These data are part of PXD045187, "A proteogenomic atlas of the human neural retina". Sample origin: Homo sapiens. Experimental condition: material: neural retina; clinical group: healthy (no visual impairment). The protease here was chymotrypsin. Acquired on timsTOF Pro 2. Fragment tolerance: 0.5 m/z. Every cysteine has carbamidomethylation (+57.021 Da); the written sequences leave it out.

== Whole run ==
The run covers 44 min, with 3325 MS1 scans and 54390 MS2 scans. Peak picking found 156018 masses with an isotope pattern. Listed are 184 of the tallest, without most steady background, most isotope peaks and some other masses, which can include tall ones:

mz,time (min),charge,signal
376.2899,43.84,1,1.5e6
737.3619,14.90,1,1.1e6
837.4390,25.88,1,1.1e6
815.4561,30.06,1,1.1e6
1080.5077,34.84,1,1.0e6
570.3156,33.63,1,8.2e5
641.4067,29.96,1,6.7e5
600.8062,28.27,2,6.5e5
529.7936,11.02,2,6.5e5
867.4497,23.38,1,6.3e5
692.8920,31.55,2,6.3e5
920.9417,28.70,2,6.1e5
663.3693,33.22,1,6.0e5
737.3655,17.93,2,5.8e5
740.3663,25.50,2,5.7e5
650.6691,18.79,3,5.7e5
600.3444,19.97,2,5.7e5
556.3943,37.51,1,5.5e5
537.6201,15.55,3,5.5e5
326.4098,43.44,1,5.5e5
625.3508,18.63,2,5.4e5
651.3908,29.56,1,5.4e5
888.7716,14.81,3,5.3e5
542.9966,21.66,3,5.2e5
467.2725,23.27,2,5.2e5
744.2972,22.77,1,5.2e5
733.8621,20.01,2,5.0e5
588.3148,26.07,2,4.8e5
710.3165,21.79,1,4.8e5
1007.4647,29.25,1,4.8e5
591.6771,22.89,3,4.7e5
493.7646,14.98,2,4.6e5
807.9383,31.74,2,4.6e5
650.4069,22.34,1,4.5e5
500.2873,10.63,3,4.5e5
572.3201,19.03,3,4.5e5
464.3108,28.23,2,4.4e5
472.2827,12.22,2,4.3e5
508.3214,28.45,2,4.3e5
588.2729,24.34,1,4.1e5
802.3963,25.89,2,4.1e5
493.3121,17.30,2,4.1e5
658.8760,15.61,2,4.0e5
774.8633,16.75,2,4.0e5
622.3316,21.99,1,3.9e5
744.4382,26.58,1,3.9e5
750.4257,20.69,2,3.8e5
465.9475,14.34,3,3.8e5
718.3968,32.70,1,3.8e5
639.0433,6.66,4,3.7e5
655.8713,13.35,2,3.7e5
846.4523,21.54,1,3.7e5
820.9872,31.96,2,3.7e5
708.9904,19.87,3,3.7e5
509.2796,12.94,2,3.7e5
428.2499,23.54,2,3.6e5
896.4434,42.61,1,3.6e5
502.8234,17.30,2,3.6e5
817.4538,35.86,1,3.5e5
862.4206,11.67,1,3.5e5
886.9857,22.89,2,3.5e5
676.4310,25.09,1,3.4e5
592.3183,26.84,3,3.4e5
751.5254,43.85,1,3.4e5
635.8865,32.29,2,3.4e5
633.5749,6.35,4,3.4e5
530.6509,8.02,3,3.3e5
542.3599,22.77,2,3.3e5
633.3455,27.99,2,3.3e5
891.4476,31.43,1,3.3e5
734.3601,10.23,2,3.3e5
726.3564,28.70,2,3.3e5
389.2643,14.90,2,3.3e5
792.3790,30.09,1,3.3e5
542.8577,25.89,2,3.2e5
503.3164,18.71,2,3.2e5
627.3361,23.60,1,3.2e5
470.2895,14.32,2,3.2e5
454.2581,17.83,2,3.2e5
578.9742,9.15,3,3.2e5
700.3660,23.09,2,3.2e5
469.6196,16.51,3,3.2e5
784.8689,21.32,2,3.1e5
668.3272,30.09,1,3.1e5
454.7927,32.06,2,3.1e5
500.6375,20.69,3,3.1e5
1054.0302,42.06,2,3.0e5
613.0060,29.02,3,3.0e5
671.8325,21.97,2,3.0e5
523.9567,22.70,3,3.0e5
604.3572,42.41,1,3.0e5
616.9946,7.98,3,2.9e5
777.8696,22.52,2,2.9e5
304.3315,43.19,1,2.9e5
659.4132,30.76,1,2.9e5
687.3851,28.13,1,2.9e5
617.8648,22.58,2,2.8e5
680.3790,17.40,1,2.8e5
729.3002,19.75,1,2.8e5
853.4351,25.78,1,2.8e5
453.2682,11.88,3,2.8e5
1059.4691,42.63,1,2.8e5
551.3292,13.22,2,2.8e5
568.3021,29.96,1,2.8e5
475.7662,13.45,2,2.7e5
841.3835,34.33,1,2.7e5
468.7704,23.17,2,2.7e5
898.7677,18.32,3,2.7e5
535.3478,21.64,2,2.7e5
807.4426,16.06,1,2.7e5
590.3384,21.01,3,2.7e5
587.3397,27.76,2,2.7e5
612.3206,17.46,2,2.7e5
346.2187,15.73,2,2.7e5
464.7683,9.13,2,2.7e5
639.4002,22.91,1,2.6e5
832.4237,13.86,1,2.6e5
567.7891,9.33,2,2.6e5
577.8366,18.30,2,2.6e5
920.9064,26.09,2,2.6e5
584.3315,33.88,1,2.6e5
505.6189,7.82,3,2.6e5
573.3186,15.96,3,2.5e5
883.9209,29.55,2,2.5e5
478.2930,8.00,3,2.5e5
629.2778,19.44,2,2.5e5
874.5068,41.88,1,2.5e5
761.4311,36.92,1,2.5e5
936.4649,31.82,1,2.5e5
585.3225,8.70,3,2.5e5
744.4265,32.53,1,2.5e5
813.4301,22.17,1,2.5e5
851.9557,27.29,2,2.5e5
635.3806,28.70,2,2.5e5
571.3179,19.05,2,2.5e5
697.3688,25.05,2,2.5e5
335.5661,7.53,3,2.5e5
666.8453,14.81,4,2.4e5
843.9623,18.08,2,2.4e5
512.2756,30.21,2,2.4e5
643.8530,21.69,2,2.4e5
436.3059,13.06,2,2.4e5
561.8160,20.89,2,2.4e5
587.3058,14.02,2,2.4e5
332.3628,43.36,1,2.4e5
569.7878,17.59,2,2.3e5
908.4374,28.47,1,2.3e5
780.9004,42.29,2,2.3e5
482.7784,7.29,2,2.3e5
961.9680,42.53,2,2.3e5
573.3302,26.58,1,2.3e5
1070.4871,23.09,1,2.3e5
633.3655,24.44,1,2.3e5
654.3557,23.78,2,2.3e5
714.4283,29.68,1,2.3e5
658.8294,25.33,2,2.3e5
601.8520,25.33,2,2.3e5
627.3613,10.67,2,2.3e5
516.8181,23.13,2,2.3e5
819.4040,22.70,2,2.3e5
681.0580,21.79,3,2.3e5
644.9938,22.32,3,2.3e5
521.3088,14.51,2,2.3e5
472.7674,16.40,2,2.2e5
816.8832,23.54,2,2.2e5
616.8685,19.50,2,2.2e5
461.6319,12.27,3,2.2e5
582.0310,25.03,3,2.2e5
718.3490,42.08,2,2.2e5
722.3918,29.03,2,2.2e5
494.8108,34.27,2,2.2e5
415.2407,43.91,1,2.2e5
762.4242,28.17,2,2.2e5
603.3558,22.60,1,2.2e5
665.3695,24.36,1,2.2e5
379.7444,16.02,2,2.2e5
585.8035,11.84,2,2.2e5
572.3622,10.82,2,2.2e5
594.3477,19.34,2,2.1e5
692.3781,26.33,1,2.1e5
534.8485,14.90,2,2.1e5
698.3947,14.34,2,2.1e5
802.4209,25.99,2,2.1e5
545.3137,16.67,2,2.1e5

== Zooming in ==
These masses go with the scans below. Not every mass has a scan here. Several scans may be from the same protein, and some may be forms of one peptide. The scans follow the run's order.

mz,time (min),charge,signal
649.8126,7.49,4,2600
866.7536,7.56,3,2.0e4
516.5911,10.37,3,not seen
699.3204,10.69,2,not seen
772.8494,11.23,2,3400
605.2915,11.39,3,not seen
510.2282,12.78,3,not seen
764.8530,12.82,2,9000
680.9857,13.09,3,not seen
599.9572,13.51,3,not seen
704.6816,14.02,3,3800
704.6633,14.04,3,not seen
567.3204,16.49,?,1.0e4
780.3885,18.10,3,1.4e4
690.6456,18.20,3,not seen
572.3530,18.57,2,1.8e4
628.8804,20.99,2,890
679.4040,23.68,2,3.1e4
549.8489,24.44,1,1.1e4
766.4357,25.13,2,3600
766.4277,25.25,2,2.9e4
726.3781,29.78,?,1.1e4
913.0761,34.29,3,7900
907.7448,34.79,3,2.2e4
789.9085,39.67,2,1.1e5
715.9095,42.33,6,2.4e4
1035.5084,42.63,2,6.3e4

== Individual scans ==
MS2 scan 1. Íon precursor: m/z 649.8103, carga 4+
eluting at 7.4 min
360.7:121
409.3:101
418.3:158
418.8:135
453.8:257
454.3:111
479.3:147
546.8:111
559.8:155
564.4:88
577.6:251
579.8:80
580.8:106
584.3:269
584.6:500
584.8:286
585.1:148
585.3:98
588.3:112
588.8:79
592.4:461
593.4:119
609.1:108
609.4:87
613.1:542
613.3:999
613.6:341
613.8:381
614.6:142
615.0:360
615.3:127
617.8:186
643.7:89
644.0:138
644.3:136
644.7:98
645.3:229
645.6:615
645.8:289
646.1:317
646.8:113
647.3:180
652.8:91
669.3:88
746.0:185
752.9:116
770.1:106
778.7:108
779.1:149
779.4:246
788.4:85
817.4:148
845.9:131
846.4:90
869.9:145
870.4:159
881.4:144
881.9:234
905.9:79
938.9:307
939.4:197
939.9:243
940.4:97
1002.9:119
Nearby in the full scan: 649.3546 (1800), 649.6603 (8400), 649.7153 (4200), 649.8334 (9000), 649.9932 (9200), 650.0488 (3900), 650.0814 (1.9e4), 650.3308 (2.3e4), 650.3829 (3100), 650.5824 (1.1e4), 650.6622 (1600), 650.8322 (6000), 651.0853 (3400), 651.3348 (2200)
Peak labels: 652.8 = y11²⁺; 752.9 = y13²⁺; 845.9 = y15²⁺; 881.4 = y16²⁺; 938.9 = y17²⁺; 1002.9 = y18²⁺; 479.3 = b4; 592.4 = b5; 453.8 = b8²⁺; 546.8 = b10²⁺; 645.6 = precursor-H2O⁴⁺; 593.4 = b5 iso1
Interpretation: ARHNLKDAGEAEEGKRDKNDVDE
Reliability: almost certain

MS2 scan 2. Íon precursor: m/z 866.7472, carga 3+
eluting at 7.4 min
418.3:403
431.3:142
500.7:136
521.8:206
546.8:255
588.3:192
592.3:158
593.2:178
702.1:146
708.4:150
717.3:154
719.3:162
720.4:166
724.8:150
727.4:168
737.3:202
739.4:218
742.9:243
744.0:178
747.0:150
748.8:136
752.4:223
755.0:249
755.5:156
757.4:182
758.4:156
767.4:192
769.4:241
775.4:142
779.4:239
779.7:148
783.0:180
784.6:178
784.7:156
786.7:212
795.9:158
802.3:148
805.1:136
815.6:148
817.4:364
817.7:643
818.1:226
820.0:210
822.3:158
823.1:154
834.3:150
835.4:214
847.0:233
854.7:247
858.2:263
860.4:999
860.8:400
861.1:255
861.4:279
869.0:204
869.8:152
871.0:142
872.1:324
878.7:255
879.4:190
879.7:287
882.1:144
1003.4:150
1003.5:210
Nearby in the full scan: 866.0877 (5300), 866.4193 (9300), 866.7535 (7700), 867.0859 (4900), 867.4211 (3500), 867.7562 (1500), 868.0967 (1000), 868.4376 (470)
Peak labels: 719.3 = y6; 834.3 = y7; 717.3 = y12²⁺; 817.7 = y14²⁺; 592.3 = b5; 720.4 = b6; 835.4 = b7; 418.3 = b7²⁺; 860.4 = precursor-H2O³⁺
Interpretation: ARHNLKDAGEAEEGKRDKNDVDE as its M+2 isotope
Reliability: almost certain

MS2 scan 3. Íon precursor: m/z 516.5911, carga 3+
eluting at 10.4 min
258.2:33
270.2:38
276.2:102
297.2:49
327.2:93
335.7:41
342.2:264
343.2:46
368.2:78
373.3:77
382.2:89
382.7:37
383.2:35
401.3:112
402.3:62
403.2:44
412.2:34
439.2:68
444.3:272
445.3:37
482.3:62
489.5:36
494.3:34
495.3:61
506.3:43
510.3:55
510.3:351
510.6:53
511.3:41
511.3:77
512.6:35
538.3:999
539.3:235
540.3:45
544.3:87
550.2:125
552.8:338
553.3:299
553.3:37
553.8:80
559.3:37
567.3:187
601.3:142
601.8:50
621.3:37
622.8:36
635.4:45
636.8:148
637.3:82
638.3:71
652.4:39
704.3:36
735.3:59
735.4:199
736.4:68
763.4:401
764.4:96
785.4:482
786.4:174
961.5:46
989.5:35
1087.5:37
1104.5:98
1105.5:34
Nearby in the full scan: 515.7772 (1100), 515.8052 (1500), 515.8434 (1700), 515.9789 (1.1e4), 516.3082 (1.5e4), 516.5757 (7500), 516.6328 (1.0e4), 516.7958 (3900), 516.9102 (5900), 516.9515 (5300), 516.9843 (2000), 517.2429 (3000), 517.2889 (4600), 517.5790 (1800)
Peak labels: 276.2 = y2; 444.3 = y4; 559.3 = y5; 785.4 = y7; 270.2 = b2; 401.3 = b3; 538.3 = b4; 635.4 = b5; 763.4 = b6; 382.2 = b6²⁺; 989.5 = b8; 495.3 = b8²⁺; 1104.5 = b9; 552.8 = b9²⁺; 601.3 = b10²⁺; 636.8 = b11²⁺; 258.2 = y2-H2O; 1087.5 = b9-NH3; 445.3 = y4 iso1; 539.3 = b4 iso1; 764.4 = b6 iso1; 786.4 = y7 iso1; 1105.5 = b9 iso1
Interpretation: RLMHPQPEDPAKE
Reliability: almost certain

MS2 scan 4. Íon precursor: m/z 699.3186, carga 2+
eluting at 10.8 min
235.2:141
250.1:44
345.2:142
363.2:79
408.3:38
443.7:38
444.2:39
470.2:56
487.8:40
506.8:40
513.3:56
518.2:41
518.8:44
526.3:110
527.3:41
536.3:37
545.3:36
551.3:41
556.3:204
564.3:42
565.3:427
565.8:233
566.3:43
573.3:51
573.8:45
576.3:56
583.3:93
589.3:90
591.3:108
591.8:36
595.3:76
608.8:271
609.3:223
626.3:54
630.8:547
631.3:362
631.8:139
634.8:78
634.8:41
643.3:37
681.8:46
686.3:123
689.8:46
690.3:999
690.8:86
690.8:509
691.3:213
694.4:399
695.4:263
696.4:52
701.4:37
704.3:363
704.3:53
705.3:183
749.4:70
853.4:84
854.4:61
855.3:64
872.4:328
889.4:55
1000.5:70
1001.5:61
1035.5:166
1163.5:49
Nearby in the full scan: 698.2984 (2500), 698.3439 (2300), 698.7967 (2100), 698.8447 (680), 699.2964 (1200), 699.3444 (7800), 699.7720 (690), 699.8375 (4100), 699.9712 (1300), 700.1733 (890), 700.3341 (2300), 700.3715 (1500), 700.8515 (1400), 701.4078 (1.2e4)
Peak labels: 526.3 = y4; 694.4 = y6; 1035.5 = y9; 518.2 = y9²⁺; 1163.5 = y10; 630.8 = y11²⁺; 235.2 = b2; 363.2 = b3; 589.3 = b5; 704.3 = b6; 872.4 = b8; 1000.5 = b9; 565.3 = b10²⁺; 608.8 = b11²⁺; 345.2 = b3-H2O; 686.3 = b6-H2O; 855.3 = b8-NH3; 690.3 = precursor-H2O²⁺; 527.3 = y4 iso1
Interpretation: HPQPEDPAKESY
Reliability: almost certain

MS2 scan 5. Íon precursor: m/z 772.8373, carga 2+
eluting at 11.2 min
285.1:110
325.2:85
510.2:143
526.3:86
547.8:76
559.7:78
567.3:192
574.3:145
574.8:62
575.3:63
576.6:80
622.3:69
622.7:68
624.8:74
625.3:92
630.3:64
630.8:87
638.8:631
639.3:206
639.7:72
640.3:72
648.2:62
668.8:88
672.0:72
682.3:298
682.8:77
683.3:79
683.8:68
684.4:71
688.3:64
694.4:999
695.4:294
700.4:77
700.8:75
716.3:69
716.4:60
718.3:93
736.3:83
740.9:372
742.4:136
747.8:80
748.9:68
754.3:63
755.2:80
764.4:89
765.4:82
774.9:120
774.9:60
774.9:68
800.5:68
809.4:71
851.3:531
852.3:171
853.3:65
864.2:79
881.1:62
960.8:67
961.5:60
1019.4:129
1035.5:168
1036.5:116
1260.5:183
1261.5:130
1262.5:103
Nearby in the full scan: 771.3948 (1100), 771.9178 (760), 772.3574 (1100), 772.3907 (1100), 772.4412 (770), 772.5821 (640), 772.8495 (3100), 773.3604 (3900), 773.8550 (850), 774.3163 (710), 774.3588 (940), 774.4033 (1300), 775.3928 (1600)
Relative to scan 4, this peptide measures about 147.04 Da heavier. Shared peaks include scan 4's y4, y6, y9 and y11²⁺. Moved by the same mass, divided by the ion's charge: scan 4's b3 to 510.2 (b4 here), b5 to 736.3 (b6 here), b6 to 851.3 (b7 here), b8 to 1019.4 (b9 here), b10²⁺ to 638.8 (b11²⁺ here).
Peak labels: 526.3 = y4; 694.4 = y6; 809.4 = y7; 1035.5 = y9; 1260.5 = y11; 630.8 = y11²⁺; 285.1 = b2; 510.2 = b4; 736.3 = b6; 851.3 = b7; 1019.4 = b9; 574.3 = b10²⁺; 638.8 = b11²⁺; 682.3 = b12²⁺; 718.3 = b6-H2O; 695.4 = y6 iso1; 852.3 = b7 iso1; 1036.5 = y9 iso1; 1261.5 = y11 iso1
Interpretation: M(+15.99)HPQPEDPAKESY
Reliability: almost certain

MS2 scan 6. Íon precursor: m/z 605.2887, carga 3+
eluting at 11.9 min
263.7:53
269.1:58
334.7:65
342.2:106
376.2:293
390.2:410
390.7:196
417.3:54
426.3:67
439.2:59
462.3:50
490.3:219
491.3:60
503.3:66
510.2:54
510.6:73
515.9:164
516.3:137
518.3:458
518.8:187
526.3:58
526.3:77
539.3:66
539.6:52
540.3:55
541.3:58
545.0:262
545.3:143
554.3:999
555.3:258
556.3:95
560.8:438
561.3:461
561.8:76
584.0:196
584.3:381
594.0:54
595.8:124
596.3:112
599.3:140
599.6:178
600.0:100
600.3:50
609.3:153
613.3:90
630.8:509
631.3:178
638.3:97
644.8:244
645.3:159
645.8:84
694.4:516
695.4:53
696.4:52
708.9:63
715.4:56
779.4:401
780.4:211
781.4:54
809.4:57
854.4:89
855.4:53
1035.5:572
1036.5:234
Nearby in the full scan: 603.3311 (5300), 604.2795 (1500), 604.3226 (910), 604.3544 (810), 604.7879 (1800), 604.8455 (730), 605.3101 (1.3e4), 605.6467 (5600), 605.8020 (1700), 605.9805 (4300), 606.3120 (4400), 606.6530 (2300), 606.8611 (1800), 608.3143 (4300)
Against scan 5, this peptide measures about 269.18 Da heavier. Shared peaks include that scan's y4, y6, y7, y9 and y11²⁺. Moved by the same mass, divided by the ion's charge: scan 5's b2 to 554.3 (b4 here), b4 to 779.4 (b6 here), b10²⁺ to 708.9 (b12²⁺ here).
Peak labels: 269.1 = y2; 526.3 = y4; 263.7 = y4²⁺; 694.4 = y6; 809.4 = y7; 1035.5 = y9; 518.3 = y9²⁺; 630.8 = y11²⁺; 417.3 = b3; 554.3 = b4; 779.4 = b6; 390.2 = b6²⁺; 503.3 = b8²⁺; 560.8 = b9²⁺; 609.3 = b10²⁺; 644.8 = b11²⁺; 708.9 = b12²⁺; 545.3 = b14³⁺; 515.9 = y13³⁺ or b13³⁺; 599.6 = precursor-H2O³⁺; 555.3 = b4 iso1; 695.4 = y6 iso1; 780.4 = b6 iso1; 1036.5 = y9 iso1
Interpretation: RLM(+15.99)HPQPEDPAKESY
Reliability: almost certain

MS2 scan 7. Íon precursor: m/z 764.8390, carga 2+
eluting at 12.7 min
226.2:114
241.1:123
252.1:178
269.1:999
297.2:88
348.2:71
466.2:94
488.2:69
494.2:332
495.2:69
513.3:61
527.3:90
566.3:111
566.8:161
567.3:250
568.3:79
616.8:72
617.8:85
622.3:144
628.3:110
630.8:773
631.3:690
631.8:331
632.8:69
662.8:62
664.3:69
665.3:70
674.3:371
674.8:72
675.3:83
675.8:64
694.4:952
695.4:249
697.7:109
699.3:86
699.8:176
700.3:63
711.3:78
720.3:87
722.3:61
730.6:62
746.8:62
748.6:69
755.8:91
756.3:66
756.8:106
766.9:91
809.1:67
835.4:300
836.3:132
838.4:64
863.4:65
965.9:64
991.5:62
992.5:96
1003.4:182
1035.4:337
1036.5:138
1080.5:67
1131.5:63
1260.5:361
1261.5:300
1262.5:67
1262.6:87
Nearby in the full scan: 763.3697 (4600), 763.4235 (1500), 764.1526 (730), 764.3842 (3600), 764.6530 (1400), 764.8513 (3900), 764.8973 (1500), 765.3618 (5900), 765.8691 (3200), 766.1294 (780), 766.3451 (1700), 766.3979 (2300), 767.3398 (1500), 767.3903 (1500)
Relative to scan 5, this peptide measures about 16.00 Da lighter. Shared peaks include that scan's y6, y9 and y11. Shifted by that mass, divided by the ion's charge: scan 5's b4 to 494.2, b6 to 720.3, b7 to 835.4, b9 to 1003.4, b10²⁺ to 566.3.
Peak labels: 694.4 = y6; 1035.4 = y9; 1260.5 = y11; 699.3 = y12²⁺; 494.2 = b4; 720.3 = b6; 835.4 = b7; 1003.4 = b9; 1131.5 = b10; 566.3 = b10²⁺; 674.3 = b12²⁺; 348.2 = b3-H2O; 241.1 = a2; 466.2 = a4; 252.1 = y2-NH3 or b2-NH3; 269.1 = y2 or b2; 630.8 = y11²⁺ or b11²⁺; 755.8 = precursor-H2O²⁺; 495.2 = b4 iso1; 695.4 = y6 iso1; 836.3 = b7 iso1; 1036.5 = y9 iso1; 1261.5 = y11 iso1
Interpretation: MHPQPEDPAKESY
Reliability: almost certain

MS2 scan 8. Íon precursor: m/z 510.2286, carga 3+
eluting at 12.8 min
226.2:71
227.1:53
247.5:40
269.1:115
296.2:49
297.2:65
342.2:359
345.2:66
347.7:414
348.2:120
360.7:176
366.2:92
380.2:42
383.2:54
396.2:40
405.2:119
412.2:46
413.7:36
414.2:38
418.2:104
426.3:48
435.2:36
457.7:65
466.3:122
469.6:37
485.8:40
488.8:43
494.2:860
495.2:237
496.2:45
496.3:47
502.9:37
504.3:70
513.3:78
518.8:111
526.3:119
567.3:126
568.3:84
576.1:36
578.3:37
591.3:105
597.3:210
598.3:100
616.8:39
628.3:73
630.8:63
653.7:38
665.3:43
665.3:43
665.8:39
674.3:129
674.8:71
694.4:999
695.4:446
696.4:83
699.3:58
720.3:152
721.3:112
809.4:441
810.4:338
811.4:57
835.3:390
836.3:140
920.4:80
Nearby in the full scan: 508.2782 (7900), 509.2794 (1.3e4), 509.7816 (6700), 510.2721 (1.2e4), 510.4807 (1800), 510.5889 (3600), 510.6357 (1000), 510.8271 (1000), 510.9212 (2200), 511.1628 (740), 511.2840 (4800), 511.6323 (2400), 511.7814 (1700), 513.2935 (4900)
Same neutral mass as scan 7, in a different charge state and at about the same time. Shared peaks include that scan's b4, b6, b7, b12²⁺, y6 and y12²⁺.
Peak labels: 526.3 = y4; 597.3 = y5; 694.4 = y6; 347.7 = y6²⁺; 809.4 = y7; 405.2 = y7²⁺; 699.3 = y12²⁺; 366.2 = b3; 494.2 = b4; 591.3 = b5; 296.2 = b5²⁺; 720.3 = b6; 360.7 = b6²⁺; 835.3 = b7; 418.2 = b7²⁺; 674.3 = b12²⁺; 380.2 = y3-H2O; 920.4 = y8-H2O; 466.3 = a4; 269.1 = y2 or b2; 495.2 = b4 iso1; 598.3 = y5 iso1; 695.4 = y6 iso1; 836.3 = b7 iso1
Interpretation: MHPQPEDPAKESY
Reliability: almost certain

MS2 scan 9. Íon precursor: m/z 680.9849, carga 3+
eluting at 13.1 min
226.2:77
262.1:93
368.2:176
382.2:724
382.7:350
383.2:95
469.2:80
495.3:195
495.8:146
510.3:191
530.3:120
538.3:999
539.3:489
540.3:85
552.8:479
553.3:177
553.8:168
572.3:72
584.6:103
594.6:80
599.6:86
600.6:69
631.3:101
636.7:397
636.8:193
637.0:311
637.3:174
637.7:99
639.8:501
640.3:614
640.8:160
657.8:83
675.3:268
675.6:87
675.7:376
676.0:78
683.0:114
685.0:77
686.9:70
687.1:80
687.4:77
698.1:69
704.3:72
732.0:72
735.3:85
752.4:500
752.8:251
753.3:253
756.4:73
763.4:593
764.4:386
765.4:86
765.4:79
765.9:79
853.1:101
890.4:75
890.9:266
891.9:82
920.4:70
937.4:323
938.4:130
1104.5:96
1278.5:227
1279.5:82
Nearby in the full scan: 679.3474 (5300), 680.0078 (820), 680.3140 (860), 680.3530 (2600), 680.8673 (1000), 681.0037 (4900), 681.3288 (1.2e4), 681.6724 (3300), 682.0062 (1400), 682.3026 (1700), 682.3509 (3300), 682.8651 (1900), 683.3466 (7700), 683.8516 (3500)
Compared with scan 3, this peptide measures about 493.18 Da heavier. Shared peaks include scan 3's b4, b6, b6²⁺, b8²⁺, b9, b9²⁺ and b11²⁺. Shifted by that mass: that scan's y4 to 937.4 (y8 here), y7 to 1278.5 (y11 here).
Peak labels: 262.1 = y2; 937.4 = y8; 469.2 = y8²⁺; 1278.5 = y11; 639.8 = y11²⁺; 752.4 = y13²⁺; 538.3 = b4; 763.4 = b6; 382.2 = b6²⁺; 495.3 = b8²⁺; 1104.5 = b9; 552.8 = b9²⁺; 637.0 = b11²⁺; 890.4 = b15²⁺; 920.4 = y8-NH3; 756.4 = b13-H2O²⁺; 510.3 = a4; 735.3 = a6; 675.3 = precursor-H2O³⁺; 938.4 = y8 iso1; 1279.5 = y11 iso1
Interpretation: RLMHPQPEDPAKESYQD
Reliability: almost certain

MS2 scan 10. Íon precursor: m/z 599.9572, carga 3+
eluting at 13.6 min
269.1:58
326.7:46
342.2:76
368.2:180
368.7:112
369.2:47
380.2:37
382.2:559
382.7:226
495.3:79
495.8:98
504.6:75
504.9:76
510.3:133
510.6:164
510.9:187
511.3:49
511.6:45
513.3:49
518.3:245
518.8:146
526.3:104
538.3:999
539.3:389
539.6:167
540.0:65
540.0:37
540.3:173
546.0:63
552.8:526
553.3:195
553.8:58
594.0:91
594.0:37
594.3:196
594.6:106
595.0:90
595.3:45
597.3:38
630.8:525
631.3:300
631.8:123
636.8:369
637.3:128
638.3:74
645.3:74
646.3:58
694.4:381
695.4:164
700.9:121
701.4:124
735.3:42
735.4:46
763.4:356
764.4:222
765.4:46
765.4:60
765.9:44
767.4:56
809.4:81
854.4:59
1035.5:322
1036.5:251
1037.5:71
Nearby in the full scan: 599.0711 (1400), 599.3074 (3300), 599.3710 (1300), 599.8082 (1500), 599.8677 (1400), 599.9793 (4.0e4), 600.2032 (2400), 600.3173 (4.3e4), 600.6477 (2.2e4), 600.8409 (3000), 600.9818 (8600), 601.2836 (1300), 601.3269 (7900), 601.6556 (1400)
Relative to scan 6, this peptide measures about 15.99 Da lighter. Recurring here: that scan's y2, y4, y6, y7, y9, y9²⁺ and y11²⁺. Moved by the same mass, divided by the ion's charge: scan 6's b4 to 538.3, b6 to 763.4, b6²⁺ to 382.2, b8²⁺ to 495.3, b9²⁺ to 552.8.
Peak labels: 269.1 = y2; 526.3 = y4; 597.3 = y5; 694.4 = y6; 809.4 = y7; 1035.5 = y9; 518.3 = y9²⁺; 630.8 = y11²⁺; 538.3 = b4; 763.4 = b6; 382.2 = b6²⁺; 495.3 = b8²⁺; 552.8 = b9²⁺; 636.8 = b11²⁺; 700.9 = b12²⁺; 510.9 = b13³⁺; 380.2 = y3-H2O; 510.3 = a4 or y13³⁺; 594.3 = precursor-H2O³⁺; 539.3 = b4 iso1; 695.4 = y6 iso1; 764.4 = b6 iso1; 1036.5 = y9 iso1
Interpretation: RLMHPQPEDPAKESY
Reliability: almost certain

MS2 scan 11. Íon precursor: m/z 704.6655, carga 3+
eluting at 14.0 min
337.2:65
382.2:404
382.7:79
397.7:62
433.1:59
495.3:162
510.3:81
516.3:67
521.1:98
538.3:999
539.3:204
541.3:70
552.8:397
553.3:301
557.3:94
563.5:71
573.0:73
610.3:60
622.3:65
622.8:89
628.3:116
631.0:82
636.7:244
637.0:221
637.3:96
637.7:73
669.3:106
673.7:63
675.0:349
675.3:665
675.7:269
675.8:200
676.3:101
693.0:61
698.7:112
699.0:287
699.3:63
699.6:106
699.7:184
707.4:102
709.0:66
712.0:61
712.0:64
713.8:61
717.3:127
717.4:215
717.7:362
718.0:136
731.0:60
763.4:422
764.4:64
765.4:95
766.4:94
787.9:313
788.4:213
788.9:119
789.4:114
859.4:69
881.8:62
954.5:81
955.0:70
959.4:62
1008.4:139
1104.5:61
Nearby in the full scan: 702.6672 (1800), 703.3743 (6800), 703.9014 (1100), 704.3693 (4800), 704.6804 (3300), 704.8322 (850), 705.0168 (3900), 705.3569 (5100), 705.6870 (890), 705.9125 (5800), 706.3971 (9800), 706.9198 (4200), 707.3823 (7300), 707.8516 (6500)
Compared with scan 9, the neutral mass is about 71.04 Da heavier. Recurring here: scan 9's b4, b6, b6²⁺, b8²⁺, b9 and b9²⁺. Shifted by that mass, divided by the ion's charge: that scan's y8 to 1008.4 (y9 here), y11²⁺ to 675.3 (y12²⁺ here), y13²⁺ to 787.9 (y14²⁺ here).
Peak labels: 1008.4 = y9; 675.3 = y12²⁺; 787.9 = y14²⁺; 538.3 = b4; 763.4 = b6; 382.2 = b6²⁺; 495.3 = b8²⁺; 1104.5 = b9; 552.8 = b9²⁺; 765.4 = b13²⁺; 954.5 = b16²⁺; 510.3 = a4; 636.7 = b11²⁺ or b16³⁺; 699.0 = precursor-H2O³⁺; 539.3 = b4 iso1; 764.4 = b6 iso1
Interpretation: RLMHPQPEDPAKESYQDA
Reliability: highly likely

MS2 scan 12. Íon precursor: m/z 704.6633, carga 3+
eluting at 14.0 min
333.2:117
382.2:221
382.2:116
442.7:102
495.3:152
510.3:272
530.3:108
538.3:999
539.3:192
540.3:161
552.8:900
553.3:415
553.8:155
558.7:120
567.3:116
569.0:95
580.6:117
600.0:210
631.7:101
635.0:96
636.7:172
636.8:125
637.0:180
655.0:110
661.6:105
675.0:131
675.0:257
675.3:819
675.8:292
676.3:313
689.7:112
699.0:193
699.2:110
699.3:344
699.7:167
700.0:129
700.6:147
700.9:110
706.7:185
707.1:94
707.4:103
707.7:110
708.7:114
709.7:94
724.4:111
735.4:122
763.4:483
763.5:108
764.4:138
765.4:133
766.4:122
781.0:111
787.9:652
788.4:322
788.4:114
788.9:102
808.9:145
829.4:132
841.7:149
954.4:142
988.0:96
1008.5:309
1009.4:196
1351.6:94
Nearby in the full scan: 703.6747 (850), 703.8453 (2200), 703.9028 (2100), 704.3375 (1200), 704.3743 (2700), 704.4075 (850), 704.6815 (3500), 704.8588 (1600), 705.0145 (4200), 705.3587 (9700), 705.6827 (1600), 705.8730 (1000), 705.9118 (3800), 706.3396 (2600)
Same precursor as scan 11 and at about the same time. Recurring here: that scan's b6, b6²⁺, b8²⁺, b9²⁺, b16²⁺, y9, y12²⁺ and y14²⁺.
Peak labels: 333.2 = y3; 1008.5 = y9; 675.3 = y12²⁺; 787.9 = y14²⁺; 538.3 = b4; 763.4 = b6; 382.2 = b6²⁺; 495.3 = b8²⁺; 552.8 = b9²⁺; 808.9 = b14²⁺; 954.4 = b16²⁺; 636.8 = b11²⁺ or b16³⁺; 699.0 = precursor-H2O³⁺; 539.3 = b4 iso1; 1009.4 = y9 iso1
Interpretation: RLMHPQPEDPAKESYQDA
Reliability: almost certain

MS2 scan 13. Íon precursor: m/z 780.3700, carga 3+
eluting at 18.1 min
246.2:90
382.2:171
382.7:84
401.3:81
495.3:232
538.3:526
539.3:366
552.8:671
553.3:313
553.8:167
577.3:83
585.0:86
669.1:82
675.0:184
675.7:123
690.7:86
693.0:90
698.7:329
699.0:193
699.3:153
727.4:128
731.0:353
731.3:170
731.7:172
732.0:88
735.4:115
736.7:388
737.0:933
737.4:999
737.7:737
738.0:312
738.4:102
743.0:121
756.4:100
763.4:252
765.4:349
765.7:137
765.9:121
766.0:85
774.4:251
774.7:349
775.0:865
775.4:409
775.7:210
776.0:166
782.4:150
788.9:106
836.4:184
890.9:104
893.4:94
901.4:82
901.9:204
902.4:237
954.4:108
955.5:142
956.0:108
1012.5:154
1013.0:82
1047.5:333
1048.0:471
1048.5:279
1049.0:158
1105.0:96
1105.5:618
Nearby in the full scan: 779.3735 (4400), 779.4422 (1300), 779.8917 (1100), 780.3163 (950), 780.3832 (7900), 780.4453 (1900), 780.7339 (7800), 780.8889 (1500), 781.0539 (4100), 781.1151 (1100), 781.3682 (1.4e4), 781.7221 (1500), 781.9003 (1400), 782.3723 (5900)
Against scan 11, this peptide measures about 227.11 Da heavier. Recurring here: scan 11's b4, b6, b6²⁺, b8²⁺, b9²⁺, b13²⁺ and b16²⁺. Moved by the same mass, divided by the ion's charge: that scan's y12²⁺ to 788.9 (y14²⁺ here), y14²⁺ to 901.4 (y16²⁺ here).
Peak labels: 246.2 = y2; 788.9 = y14²⁺; 901.4 = y16²⁺; 401.3 = b3; 538.3 = b4; 763.4 = b6; 382.2 = b6²⁺; 495.3 = b8²⁺; 552.8 = b9²⁺; 765.4 = b13²⁺; 890.9 = b15²⁺; 954.4 = b16²⁺; 1012.5 = b17²⁺; 1048.0 = b18²⁺; 698.7 = b18³⁺; 1105.0 = b19²⁺; 737.0 = b19³⁺; 756.4 = b13-H2O²⁺; 735.4 = a6; 774.7 = precursor-H2O³⁺
Interpretation: RLMHPQPEDPAKESYQDANL
Reliability: almost certain

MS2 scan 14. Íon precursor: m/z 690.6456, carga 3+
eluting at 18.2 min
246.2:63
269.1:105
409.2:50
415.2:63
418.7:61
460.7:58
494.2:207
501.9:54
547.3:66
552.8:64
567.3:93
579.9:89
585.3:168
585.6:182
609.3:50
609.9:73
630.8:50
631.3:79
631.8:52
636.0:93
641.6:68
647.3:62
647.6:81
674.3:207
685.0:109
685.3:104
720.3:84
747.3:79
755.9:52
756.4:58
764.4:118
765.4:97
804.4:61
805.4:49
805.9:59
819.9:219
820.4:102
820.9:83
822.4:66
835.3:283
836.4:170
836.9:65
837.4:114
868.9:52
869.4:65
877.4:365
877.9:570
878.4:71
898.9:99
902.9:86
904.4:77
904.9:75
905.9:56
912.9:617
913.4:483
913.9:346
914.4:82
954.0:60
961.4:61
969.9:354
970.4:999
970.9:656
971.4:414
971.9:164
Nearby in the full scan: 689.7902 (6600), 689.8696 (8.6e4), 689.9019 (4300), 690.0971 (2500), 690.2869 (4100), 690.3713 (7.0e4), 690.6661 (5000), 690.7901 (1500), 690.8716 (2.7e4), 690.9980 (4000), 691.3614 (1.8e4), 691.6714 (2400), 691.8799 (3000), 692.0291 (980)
Against scan 13, the neutral mass is about 269.17 Da lighter. The peaks in common include that scan's y2. Shifted by that mass, divided by the ion's charge: scan 13's b4 to 269.1 (b2 here), b6 to 494.2 (b4 here), b13²⁺ to 630.8 (b11²⁺ here), b15²⁺ to 755.9 (b13²⁺ here), b16²⁺ to 819.9 (b14²⁺ here).
Peak labels: 246.2 = y2; 269.1 = b2; 494.2 = b4; 720.3 = b6; 835.3 = b7; 630.8 = b11²⁺; 674.3 = b12²⁺; 755.9 = b13²⁺; 819.9 = b14²⁺; 877.4 = b15²⁺; 585.6 = b15³⁺; 912.9 = b16²⁺; 969.9 = y17²⁺ or b17²⁺; 685.0 = precursor-H2O³⁺; 836.4 = b7 iso1
Interpretation: MHPQPEDPAKESYQDANL
Reliability: almost certain

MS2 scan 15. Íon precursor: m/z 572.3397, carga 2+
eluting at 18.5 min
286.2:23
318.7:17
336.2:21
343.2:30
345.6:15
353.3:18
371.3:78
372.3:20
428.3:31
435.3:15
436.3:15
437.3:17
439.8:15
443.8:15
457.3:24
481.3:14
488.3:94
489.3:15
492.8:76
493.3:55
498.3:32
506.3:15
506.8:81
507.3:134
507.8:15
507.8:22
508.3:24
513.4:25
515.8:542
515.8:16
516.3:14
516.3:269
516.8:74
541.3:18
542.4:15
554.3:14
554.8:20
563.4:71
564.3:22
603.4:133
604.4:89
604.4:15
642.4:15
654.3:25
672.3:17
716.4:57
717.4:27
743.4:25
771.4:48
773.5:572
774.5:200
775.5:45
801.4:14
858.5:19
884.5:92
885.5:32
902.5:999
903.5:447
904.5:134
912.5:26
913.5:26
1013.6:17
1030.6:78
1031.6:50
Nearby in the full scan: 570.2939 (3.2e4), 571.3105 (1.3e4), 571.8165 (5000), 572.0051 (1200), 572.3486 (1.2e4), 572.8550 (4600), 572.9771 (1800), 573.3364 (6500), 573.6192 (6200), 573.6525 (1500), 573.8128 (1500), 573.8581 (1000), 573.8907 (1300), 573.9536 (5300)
Peak labels: 488.3 = y4; 603.4 = y5; 716.4 = y6; 773.5 = y7; 902.5 = y8; 1030.6 = y9; 515.8 = y9²⁺; 371.3 = b3; 428.3 = b4; 541.3 = b5; 913.5 = b8; 884.5 = y8-H2O; 343.2 = a3; 513.4 = a5; 506.8 = b9²⁺ or y9-H2O²⁺; 563.4 = precursor-H2O²⁺; 372.3 = b3 iso1; 489.3 = y4 iso1; 717.4 = y6 iso1; 774.5 = y7 iso1; 903.5 = y8 iso1; 1031.6 = y9 iso1
Interpretation: IKEGIDRTVL
Reliability: almost certain

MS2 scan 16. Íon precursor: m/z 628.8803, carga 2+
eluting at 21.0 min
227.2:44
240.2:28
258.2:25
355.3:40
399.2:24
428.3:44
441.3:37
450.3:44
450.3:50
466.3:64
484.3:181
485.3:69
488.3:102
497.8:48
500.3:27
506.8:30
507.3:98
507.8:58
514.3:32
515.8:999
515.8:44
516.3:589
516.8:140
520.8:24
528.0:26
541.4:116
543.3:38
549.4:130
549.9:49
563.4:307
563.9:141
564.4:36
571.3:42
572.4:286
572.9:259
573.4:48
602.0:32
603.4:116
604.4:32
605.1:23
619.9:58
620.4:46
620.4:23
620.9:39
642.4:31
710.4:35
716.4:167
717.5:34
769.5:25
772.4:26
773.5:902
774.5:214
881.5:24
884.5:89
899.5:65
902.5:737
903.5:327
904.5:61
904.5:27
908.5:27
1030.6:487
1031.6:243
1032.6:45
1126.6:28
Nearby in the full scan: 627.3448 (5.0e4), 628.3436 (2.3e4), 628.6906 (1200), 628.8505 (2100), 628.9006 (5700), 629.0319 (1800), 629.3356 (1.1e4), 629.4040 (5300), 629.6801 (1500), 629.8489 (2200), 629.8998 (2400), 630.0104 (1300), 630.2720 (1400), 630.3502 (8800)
Against scan 15, the neutral mass is about 113.08 Da heavier. Shared peaks include that scan's y4, y5, y6, y7, y8, y9 and y9²⁺. Moved by the same mass: that scan's b3 to 484.3 (b4 here), b4 to 541.4 (b5 here).
Peak labels: 488.3 = y4; 603.4 = y5; 716.4 = y6; 773.5 = y7; 902.5 = y8; 1030.6 = y9; 515.8 = y9²⁺; 572.4 = y10²⁺; 227.2 = b2; 355.3 = b3; 484.3 = b4; 541.4 = b5; 769.5 = b7; 884.5 = y8-H2O; 1126.6 = y10-NH3; 466.3 = b4-H2O; 908.5 = b8-NH3; 563.4 = b10²⁺ or y10-H2O²⁺; 619.9 = precursor-H2O²⁺; 485.3 = b4 iso1; 604.4 = y5 iso1; 717.5 = y6 iso1; 774.5 = y7 iso1; 903.5 = y8 iso1; 1031.6 = y9 iso1
Interpretation: IIKEGIDRTVL
Reliability: almost certain

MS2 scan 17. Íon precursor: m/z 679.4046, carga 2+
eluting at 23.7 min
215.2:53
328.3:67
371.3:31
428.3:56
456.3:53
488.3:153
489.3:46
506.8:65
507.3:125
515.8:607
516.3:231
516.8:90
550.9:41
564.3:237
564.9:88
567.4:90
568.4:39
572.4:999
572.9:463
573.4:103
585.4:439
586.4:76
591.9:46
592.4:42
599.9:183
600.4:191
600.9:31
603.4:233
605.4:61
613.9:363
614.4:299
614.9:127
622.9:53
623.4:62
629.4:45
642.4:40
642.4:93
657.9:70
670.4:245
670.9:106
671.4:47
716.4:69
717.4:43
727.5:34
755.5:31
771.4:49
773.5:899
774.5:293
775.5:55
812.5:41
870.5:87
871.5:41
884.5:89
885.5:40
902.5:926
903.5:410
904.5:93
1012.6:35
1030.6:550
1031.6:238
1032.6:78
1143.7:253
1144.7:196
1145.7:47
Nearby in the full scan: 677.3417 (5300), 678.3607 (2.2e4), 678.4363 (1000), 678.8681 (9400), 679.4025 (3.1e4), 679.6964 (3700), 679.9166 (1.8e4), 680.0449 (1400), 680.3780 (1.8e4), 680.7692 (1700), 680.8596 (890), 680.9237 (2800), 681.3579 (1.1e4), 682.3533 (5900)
Relative to scan 16, the neutral mass is about 101.05 Da heavier. Shared peaks include scan 16's y4, y5, y6, y7, y8, y9, y9²⁺ and y10²⁺. Moved by the same mass: scan 16's b2 to 328.3 (b3 here), b3 to 456.3 (b4 here), b4 to 585.4 (b5 here), b5 to 642.4 (b6 here), b7 to 870.5 (b8 here).
Peak labels: 488.3 = y4; 603.4 = y5; 716.4 = y6; 773.5 = y7; 902.5 = y8; 1030.6 = y9; 515.8 = y9²⁺; 1143.7 = y10; 572.4 = y10²⁺; 215.2 = b2; 328.3 = b3; 456.3 = b4; 585.4 = b5; 642.4 = b6; 870.5 = b8; 564.3 = b10²⁺; 613.9 = b11²⁺; 884.5 = y8-H2O; 1012.6 = y9-H2O; 567.4 = b5-H2O; 428.3 = a4; 727.5 = a7; 670.4 = precursor-H2O²⁺; 489.3 = y4 iso1; 774.5 = y7 iso1; 871.5 = b8 iso1; 903.5 = y8 iso1; 1031.6 = y9 iso1; 1144.7 = y10 iso1
Interpretation: TIIKEGIDRTVL
Reliability: almost certain

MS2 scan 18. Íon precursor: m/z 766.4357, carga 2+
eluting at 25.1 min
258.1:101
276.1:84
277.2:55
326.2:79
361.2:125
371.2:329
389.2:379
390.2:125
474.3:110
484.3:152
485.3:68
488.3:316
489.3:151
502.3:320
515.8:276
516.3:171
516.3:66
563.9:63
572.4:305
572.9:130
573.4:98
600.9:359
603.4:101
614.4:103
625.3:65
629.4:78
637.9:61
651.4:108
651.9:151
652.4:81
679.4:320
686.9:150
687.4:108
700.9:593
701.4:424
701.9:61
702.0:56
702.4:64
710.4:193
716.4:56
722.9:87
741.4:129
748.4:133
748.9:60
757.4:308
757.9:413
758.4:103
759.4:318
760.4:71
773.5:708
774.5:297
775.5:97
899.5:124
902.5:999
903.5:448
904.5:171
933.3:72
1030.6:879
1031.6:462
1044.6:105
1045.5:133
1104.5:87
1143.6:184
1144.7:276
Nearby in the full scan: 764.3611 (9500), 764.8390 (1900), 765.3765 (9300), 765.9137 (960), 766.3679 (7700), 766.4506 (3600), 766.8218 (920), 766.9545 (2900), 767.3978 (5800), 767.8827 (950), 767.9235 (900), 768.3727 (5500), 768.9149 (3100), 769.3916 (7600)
Compared with scan 17, the neutral mass is about 174.06 Da heavier. The peaks in common include scan 17's y5, y6, y7, y8, y9, y9²⁺, y10 and y10²⁺. Moved by the same mass, divided by the ion's charge: scan 17's b2 to 389.2 (b4 here), b3 to 502.3 (b5 here), b5 to 759.4 (b7 here), b8 to 1044.6 (b10 here), b10²⁺ to 651.4 (b12²⁺ here).
Peak labels: 488.3 = y4; 603.4 = y5; 716.4 = y6; 773.5 = y7; 902.5 = y8; 1030.6 = y9; 515.8 = y9²⁺; 1143.6 = y10; 572.4 = y10²⁺; 679.4 = y12²⁺; 722.9 = y13²⁺; 276.1 = b3; 389.2 = b4; 502.3 = b5; 759.4 = b7; 1044.6 = b10; 600.9 = b11²⁺; 651.4 = b12²⁺; 700.9 = b13²⁺; 258.1 = b3-H2O; 371.2 = b4-H2O; 484.3 = b5-H2O; 741.4 = b7-H2O; 361.2 = a4; 474.3 = a5; 757.4 = precursor-H2O²⁺; 390.2 = b4 iso1; 760.4 = b7 iso1; 774.5 = y7 iso1; 903.5 = y8 iso1; 1031.6 = y9 iso1
Interpretation: SSTIIKEGIDRTVL
Reliability: almost certain

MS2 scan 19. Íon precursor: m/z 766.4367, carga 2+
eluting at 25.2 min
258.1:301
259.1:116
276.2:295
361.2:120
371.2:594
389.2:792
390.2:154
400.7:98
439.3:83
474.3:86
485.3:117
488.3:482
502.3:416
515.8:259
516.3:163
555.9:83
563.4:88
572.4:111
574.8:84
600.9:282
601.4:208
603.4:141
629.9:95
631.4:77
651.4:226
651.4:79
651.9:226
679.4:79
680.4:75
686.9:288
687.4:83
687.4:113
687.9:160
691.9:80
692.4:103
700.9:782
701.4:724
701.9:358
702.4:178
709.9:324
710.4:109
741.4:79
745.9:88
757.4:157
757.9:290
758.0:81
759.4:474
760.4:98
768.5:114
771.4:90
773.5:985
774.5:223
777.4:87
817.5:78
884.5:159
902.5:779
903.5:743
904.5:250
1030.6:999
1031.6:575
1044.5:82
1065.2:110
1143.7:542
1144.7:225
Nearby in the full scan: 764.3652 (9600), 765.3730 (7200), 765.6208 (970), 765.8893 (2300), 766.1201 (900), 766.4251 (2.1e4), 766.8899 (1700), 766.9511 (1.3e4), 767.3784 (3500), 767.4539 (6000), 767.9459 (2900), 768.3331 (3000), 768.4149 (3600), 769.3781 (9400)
Same precursor as scan 18 and at about the same time. Shared peaks include that scan's y5, y7, y8, y9, y9²⁺, y10, y10²⁺ and y12²⁺.
Peak labels: 488.3 = y4; 603.4 = y5; 773.5 = y7; 902.5 = y8; 1030.6 = y9; 515.8 = y9²⁺; 1143.7 = y10; 572.4 = y10²⁺; 679.4 = y12²⁺; 276.2 = b3; 389.2 = b4; 502.3 = b5; 759.4 = b7; 1044.5 = b10; 600.9 = b11²⁺; 651.4 = b12²⁺; 700.9 = b13²⁺; 884.5 = y8-H2O; 258.1 = b3-H2O; 371.2 = b4-H2O; 741.4 = b7-H2O; 361.2 = a4; 474.3 = a5; 757.4 = precursor-H2O²⁺; 390.2 = b4 iso1; 760.4 = b7 iso1; 774.5 = y7 iso1; 1031.6 = y9 iso1; 1144.7 = y10 iso1
Interpretation: SSTIIKEGIDRTVL
Reliability: almost certain

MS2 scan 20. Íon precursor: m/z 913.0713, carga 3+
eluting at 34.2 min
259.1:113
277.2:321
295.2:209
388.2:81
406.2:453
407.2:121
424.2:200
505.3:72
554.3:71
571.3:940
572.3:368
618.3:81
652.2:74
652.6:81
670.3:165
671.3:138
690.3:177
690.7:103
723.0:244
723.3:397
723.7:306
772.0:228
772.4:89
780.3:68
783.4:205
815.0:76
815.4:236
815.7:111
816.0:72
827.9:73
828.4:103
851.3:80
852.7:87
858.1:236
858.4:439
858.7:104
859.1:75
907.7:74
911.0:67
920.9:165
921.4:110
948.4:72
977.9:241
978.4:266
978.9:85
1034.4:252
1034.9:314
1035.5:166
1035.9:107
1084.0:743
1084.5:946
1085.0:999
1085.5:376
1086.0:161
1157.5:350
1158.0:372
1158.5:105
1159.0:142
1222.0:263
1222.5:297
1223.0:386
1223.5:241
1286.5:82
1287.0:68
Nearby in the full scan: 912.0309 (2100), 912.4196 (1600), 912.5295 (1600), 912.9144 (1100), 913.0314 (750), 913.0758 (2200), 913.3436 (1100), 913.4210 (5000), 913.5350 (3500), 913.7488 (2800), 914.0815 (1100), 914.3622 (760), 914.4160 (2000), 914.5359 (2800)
Peak labels: 295.2 = y2; 424.2 = y3; 571.3 = y4; 670.3 = y5; 783.4 = y6; 851.3 = b7; 948.4 = b8; 827.9 = b14²⁺; 920.9 = b16²⁺; 977.9 = b17²⁺; 1034.9 = b18²⁺; 690.3 = b18³⁺; 1084.5 = b19²⁺; 723.3 = b19³⁺; 1158.0 = b20²⁺; 772.4 = b20³⁺; 1222.5 = b21²⁺; 815.4 = b21³⁺; 652.2 = y5-H2O; 572.3 = y4 iso1
Interpretation: M(+15.99)HPQPEDPAKESYQDANLVFEEF
Reliability: highly likely

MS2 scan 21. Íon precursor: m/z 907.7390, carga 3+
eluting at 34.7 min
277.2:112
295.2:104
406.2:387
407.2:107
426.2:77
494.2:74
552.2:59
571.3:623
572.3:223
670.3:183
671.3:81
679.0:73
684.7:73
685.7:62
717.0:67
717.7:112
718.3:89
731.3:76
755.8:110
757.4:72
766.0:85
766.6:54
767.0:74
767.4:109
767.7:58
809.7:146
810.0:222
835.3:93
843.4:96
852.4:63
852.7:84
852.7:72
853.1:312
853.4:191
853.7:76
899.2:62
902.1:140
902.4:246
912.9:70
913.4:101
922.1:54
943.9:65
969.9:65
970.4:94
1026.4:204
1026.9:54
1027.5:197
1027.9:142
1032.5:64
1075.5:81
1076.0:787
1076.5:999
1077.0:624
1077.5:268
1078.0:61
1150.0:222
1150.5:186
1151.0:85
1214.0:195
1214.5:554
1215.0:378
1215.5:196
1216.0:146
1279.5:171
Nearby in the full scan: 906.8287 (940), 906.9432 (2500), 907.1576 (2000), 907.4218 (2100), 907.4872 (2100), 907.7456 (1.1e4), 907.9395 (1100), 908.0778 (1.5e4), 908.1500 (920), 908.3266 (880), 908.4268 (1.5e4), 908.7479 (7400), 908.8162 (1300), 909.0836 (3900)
Compared with scan 20, this peptide measures about 16.00 Da lighter. The peaks in common include scan 20's y2, y4 and y5. Moved by the same mass, divided by the ion's charge: that scan's b7 to 835.3, b16²⁺ to 912.9, b17²⁺ to 970.4, b19²⁺ to 1076.5, b20²⁺ to 1150.0.
Peak labels: 295.2 = y2; 571.3 = y4; 670.3 = y5; 943.9 = y16²⁺; 494.2 = b4; 835.3 = b7; 755.8 = b13²⁺; 912.9 = b16²⁺; 970.4 = b17²⁺; 1026.4 = b18²⁺; 1076.5 = b19²⁺; 1150.0 = b20²⁺; 1214.5 = b21²⁺; 810.0 = b21³⁺; 853.1 = b22³⁺; 277.2 = y2-H2O; 406.2 = y3-H2O; 902.1 = precursor-H2O³⁺; 407.2 = y3-H2O iso1; 572.3 = y4 iso1; 671.3 = y5 iso1
Interpretation: MHPQPEDPAKESYQDANLVFEEF
Reliability: highly likely

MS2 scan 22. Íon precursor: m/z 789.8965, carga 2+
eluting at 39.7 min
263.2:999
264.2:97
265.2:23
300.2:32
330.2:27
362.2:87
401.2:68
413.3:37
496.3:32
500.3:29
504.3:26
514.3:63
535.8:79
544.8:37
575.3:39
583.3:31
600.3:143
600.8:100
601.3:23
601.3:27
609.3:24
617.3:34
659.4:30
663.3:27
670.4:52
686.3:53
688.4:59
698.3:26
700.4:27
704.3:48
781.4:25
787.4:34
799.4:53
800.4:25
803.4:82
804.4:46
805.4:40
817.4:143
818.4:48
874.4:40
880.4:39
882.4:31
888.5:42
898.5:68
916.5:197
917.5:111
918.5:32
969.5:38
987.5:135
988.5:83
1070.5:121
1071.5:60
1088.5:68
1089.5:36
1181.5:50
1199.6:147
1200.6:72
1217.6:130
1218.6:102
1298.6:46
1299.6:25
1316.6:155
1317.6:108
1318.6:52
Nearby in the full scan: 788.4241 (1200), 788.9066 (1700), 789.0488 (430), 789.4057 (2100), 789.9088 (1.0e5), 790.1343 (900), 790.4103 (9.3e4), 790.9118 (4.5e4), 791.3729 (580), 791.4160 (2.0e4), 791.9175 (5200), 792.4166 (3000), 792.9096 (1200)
Peak labels: 263.2 = y2; 362.2 = y3; 663.3 = y6; 300.2 = b3; 413.3 = b4; 514.3 = b5; 601.3 = b6; 688.4 = b7; 817.4 = b8; 916.5 = b9; 987.5 = b10; 1088.5 = b11; 1217.6 = b12; 1316.6 = b13; 496.3 = b5-H2O; 583.3 = b6-H2O; 670.4 = b7-H2O; 799.4 = b8-H2O; 898.5 = b9-H2O; 969.5 = b10-H2O; 1070.5 = b11-H2O; 1199.6 = b12-H2O; 1298.6 = b13-H2O; 888.5 = a9; 800.4 = b8-H2O iso1; 818.4 = b8 iso1; 917.5 = b9 iso1; 988.5 = b10 iso1; 1071.5 = b11-H2O iso1; 1089.5 = b11 iso1; 1200.6 = b12-H2O iso1; 1218.6 = b12 iso1; 1299.6 = b13-H2O iso1; 1317.6 = b13 iso1
Interpretation: LGELTSSEVATEVPF
Reliability: almost certain

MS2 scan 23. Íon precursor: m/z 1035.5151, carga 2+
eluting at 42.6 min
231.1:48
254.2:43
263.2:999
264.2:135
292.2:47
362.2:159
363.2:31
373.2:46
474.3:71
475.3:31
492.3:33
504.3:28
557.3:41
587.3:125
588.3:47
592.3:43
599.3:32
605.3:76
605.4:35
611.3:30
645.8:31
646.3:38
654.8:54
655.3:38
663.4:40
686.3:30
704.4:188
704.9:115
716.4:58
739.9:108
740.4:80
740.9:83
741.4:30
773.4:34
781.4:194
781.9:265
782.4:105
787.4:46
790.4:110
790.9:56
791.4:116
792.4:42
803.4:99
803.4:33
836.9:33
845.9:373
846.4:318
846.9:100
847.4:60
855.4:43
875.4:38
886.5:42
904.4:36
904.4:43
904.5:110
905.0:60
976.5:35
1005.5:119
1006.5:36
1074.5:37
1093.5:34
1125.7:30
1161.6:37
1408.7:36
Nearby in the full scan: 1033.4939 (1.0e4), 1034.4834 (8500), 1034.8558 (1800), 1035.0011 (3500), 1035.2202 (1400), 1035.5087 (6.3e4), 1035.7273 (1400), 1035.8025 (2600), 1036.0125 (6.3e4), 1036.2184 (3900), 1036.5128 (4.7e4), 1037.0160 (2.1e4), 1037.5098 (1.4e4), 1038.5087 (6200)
Against scan 22, the neutral mass is about 491.24 Da heavier. The peaks in common include scan 22's y2, y3 and y6. Moved by the same mass: scan 22's b3 to 791.4 (b8 here), b4 to 904.5 (b9 here), b5 to 1005.5 (b10 here).
Peak labels: 263.2 = y2; 362.2 = y3; 592.3 = y5; 663.4 = y6; 1408.7 = y13; 492.3 = b5; 605.3 = b6; 791.4 = b8; 904.5 = b9; 1005.5 = b10; 646.3 = y6-NH3; 474.3 = b5-H2O; 587.3 = b6-H2O; 773.4 = b8-H2O; 886.5 = b9-H2O; 1074.5 = b11-H2O; 1161.6 = b12-H2O; 363.2 = y3 iso1; 792.4 = b8 iso1; 1006.5 = b10 iso1
Interpretation: TVSGFLGELTSSEVATEVPF
Reliability: almost certain

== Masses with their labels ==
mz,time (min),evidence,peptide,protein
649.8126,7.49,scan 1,ARHNLKDAGEAEEGKRDKNDVDE,SAG
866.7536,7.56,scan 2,ARHNLKDAGEAEEGKRDKNDVDE as its M+2 isotope,SAG
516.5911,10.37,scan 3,RLMHPQPEDPAKE,SAG
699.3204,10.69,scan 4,HPQPEDPAKESY,SAG
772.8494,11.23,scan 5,M(+15.99)HPQPEDPAKESY,SAG
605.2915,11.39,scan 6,RLM(+15.99)HPQPEDPAKESY,SAG
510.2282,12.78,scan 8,MHPQPEDPAKESY,SAG
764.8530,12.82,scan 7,MHPQPEDPAKESY,SAG
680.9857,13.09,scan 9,RLMHPQPEDPAKESYQD,SAG
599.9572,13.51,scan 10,RLMHPQPEDPAKESY,SAG
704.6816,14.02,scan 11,RLMHPQPEDPAKESYQDA,SAG
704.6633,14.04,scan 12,RLMHPQPEDPAKESYQDA,SAG
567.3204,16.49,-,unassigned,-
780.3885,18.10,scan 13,RLMHPQPEDPAKESYQDANL,SAG
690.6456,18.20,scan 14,MHPQPEDPAKESYQDANL,SAG
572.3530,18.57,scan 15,IKEGIDRTVL,SAG
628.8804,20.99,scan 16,IIKEGIDRTVL,SAG
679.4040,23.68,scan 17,TIIKEGIDRTVL,SAG
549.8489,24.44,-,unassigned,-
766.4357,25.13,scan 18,SSTIIKEGIDRTVL,SAG
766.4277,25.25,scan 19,SSTIIKEGIDRTVL,SAG
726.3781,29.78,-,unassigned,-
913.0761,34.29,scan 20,M(+15.99)HPQPEDPAKESYQDANLVFEEF,SAG
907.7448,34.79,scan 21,MHPQPEDPAKESYQDANLVFEEF,SAG
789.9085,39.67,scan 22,LGELTSSEVATEVPF,SAG
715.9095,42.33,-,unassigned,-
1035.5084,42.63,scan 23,TVSGFLGELTSSEVATEVPF,SAG

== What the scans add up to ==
- Scans 1, 2, 3, 4, 5, 6, 7, 8, 9, 10, 11, 12, 13, 14, 15, 16, 17, 18, 19, 20, 21, 22 and 23: 16 peptides of S-arrestin (SAG, P10523). These scans cover residues 312-325 and 338-405 of its 405 residues.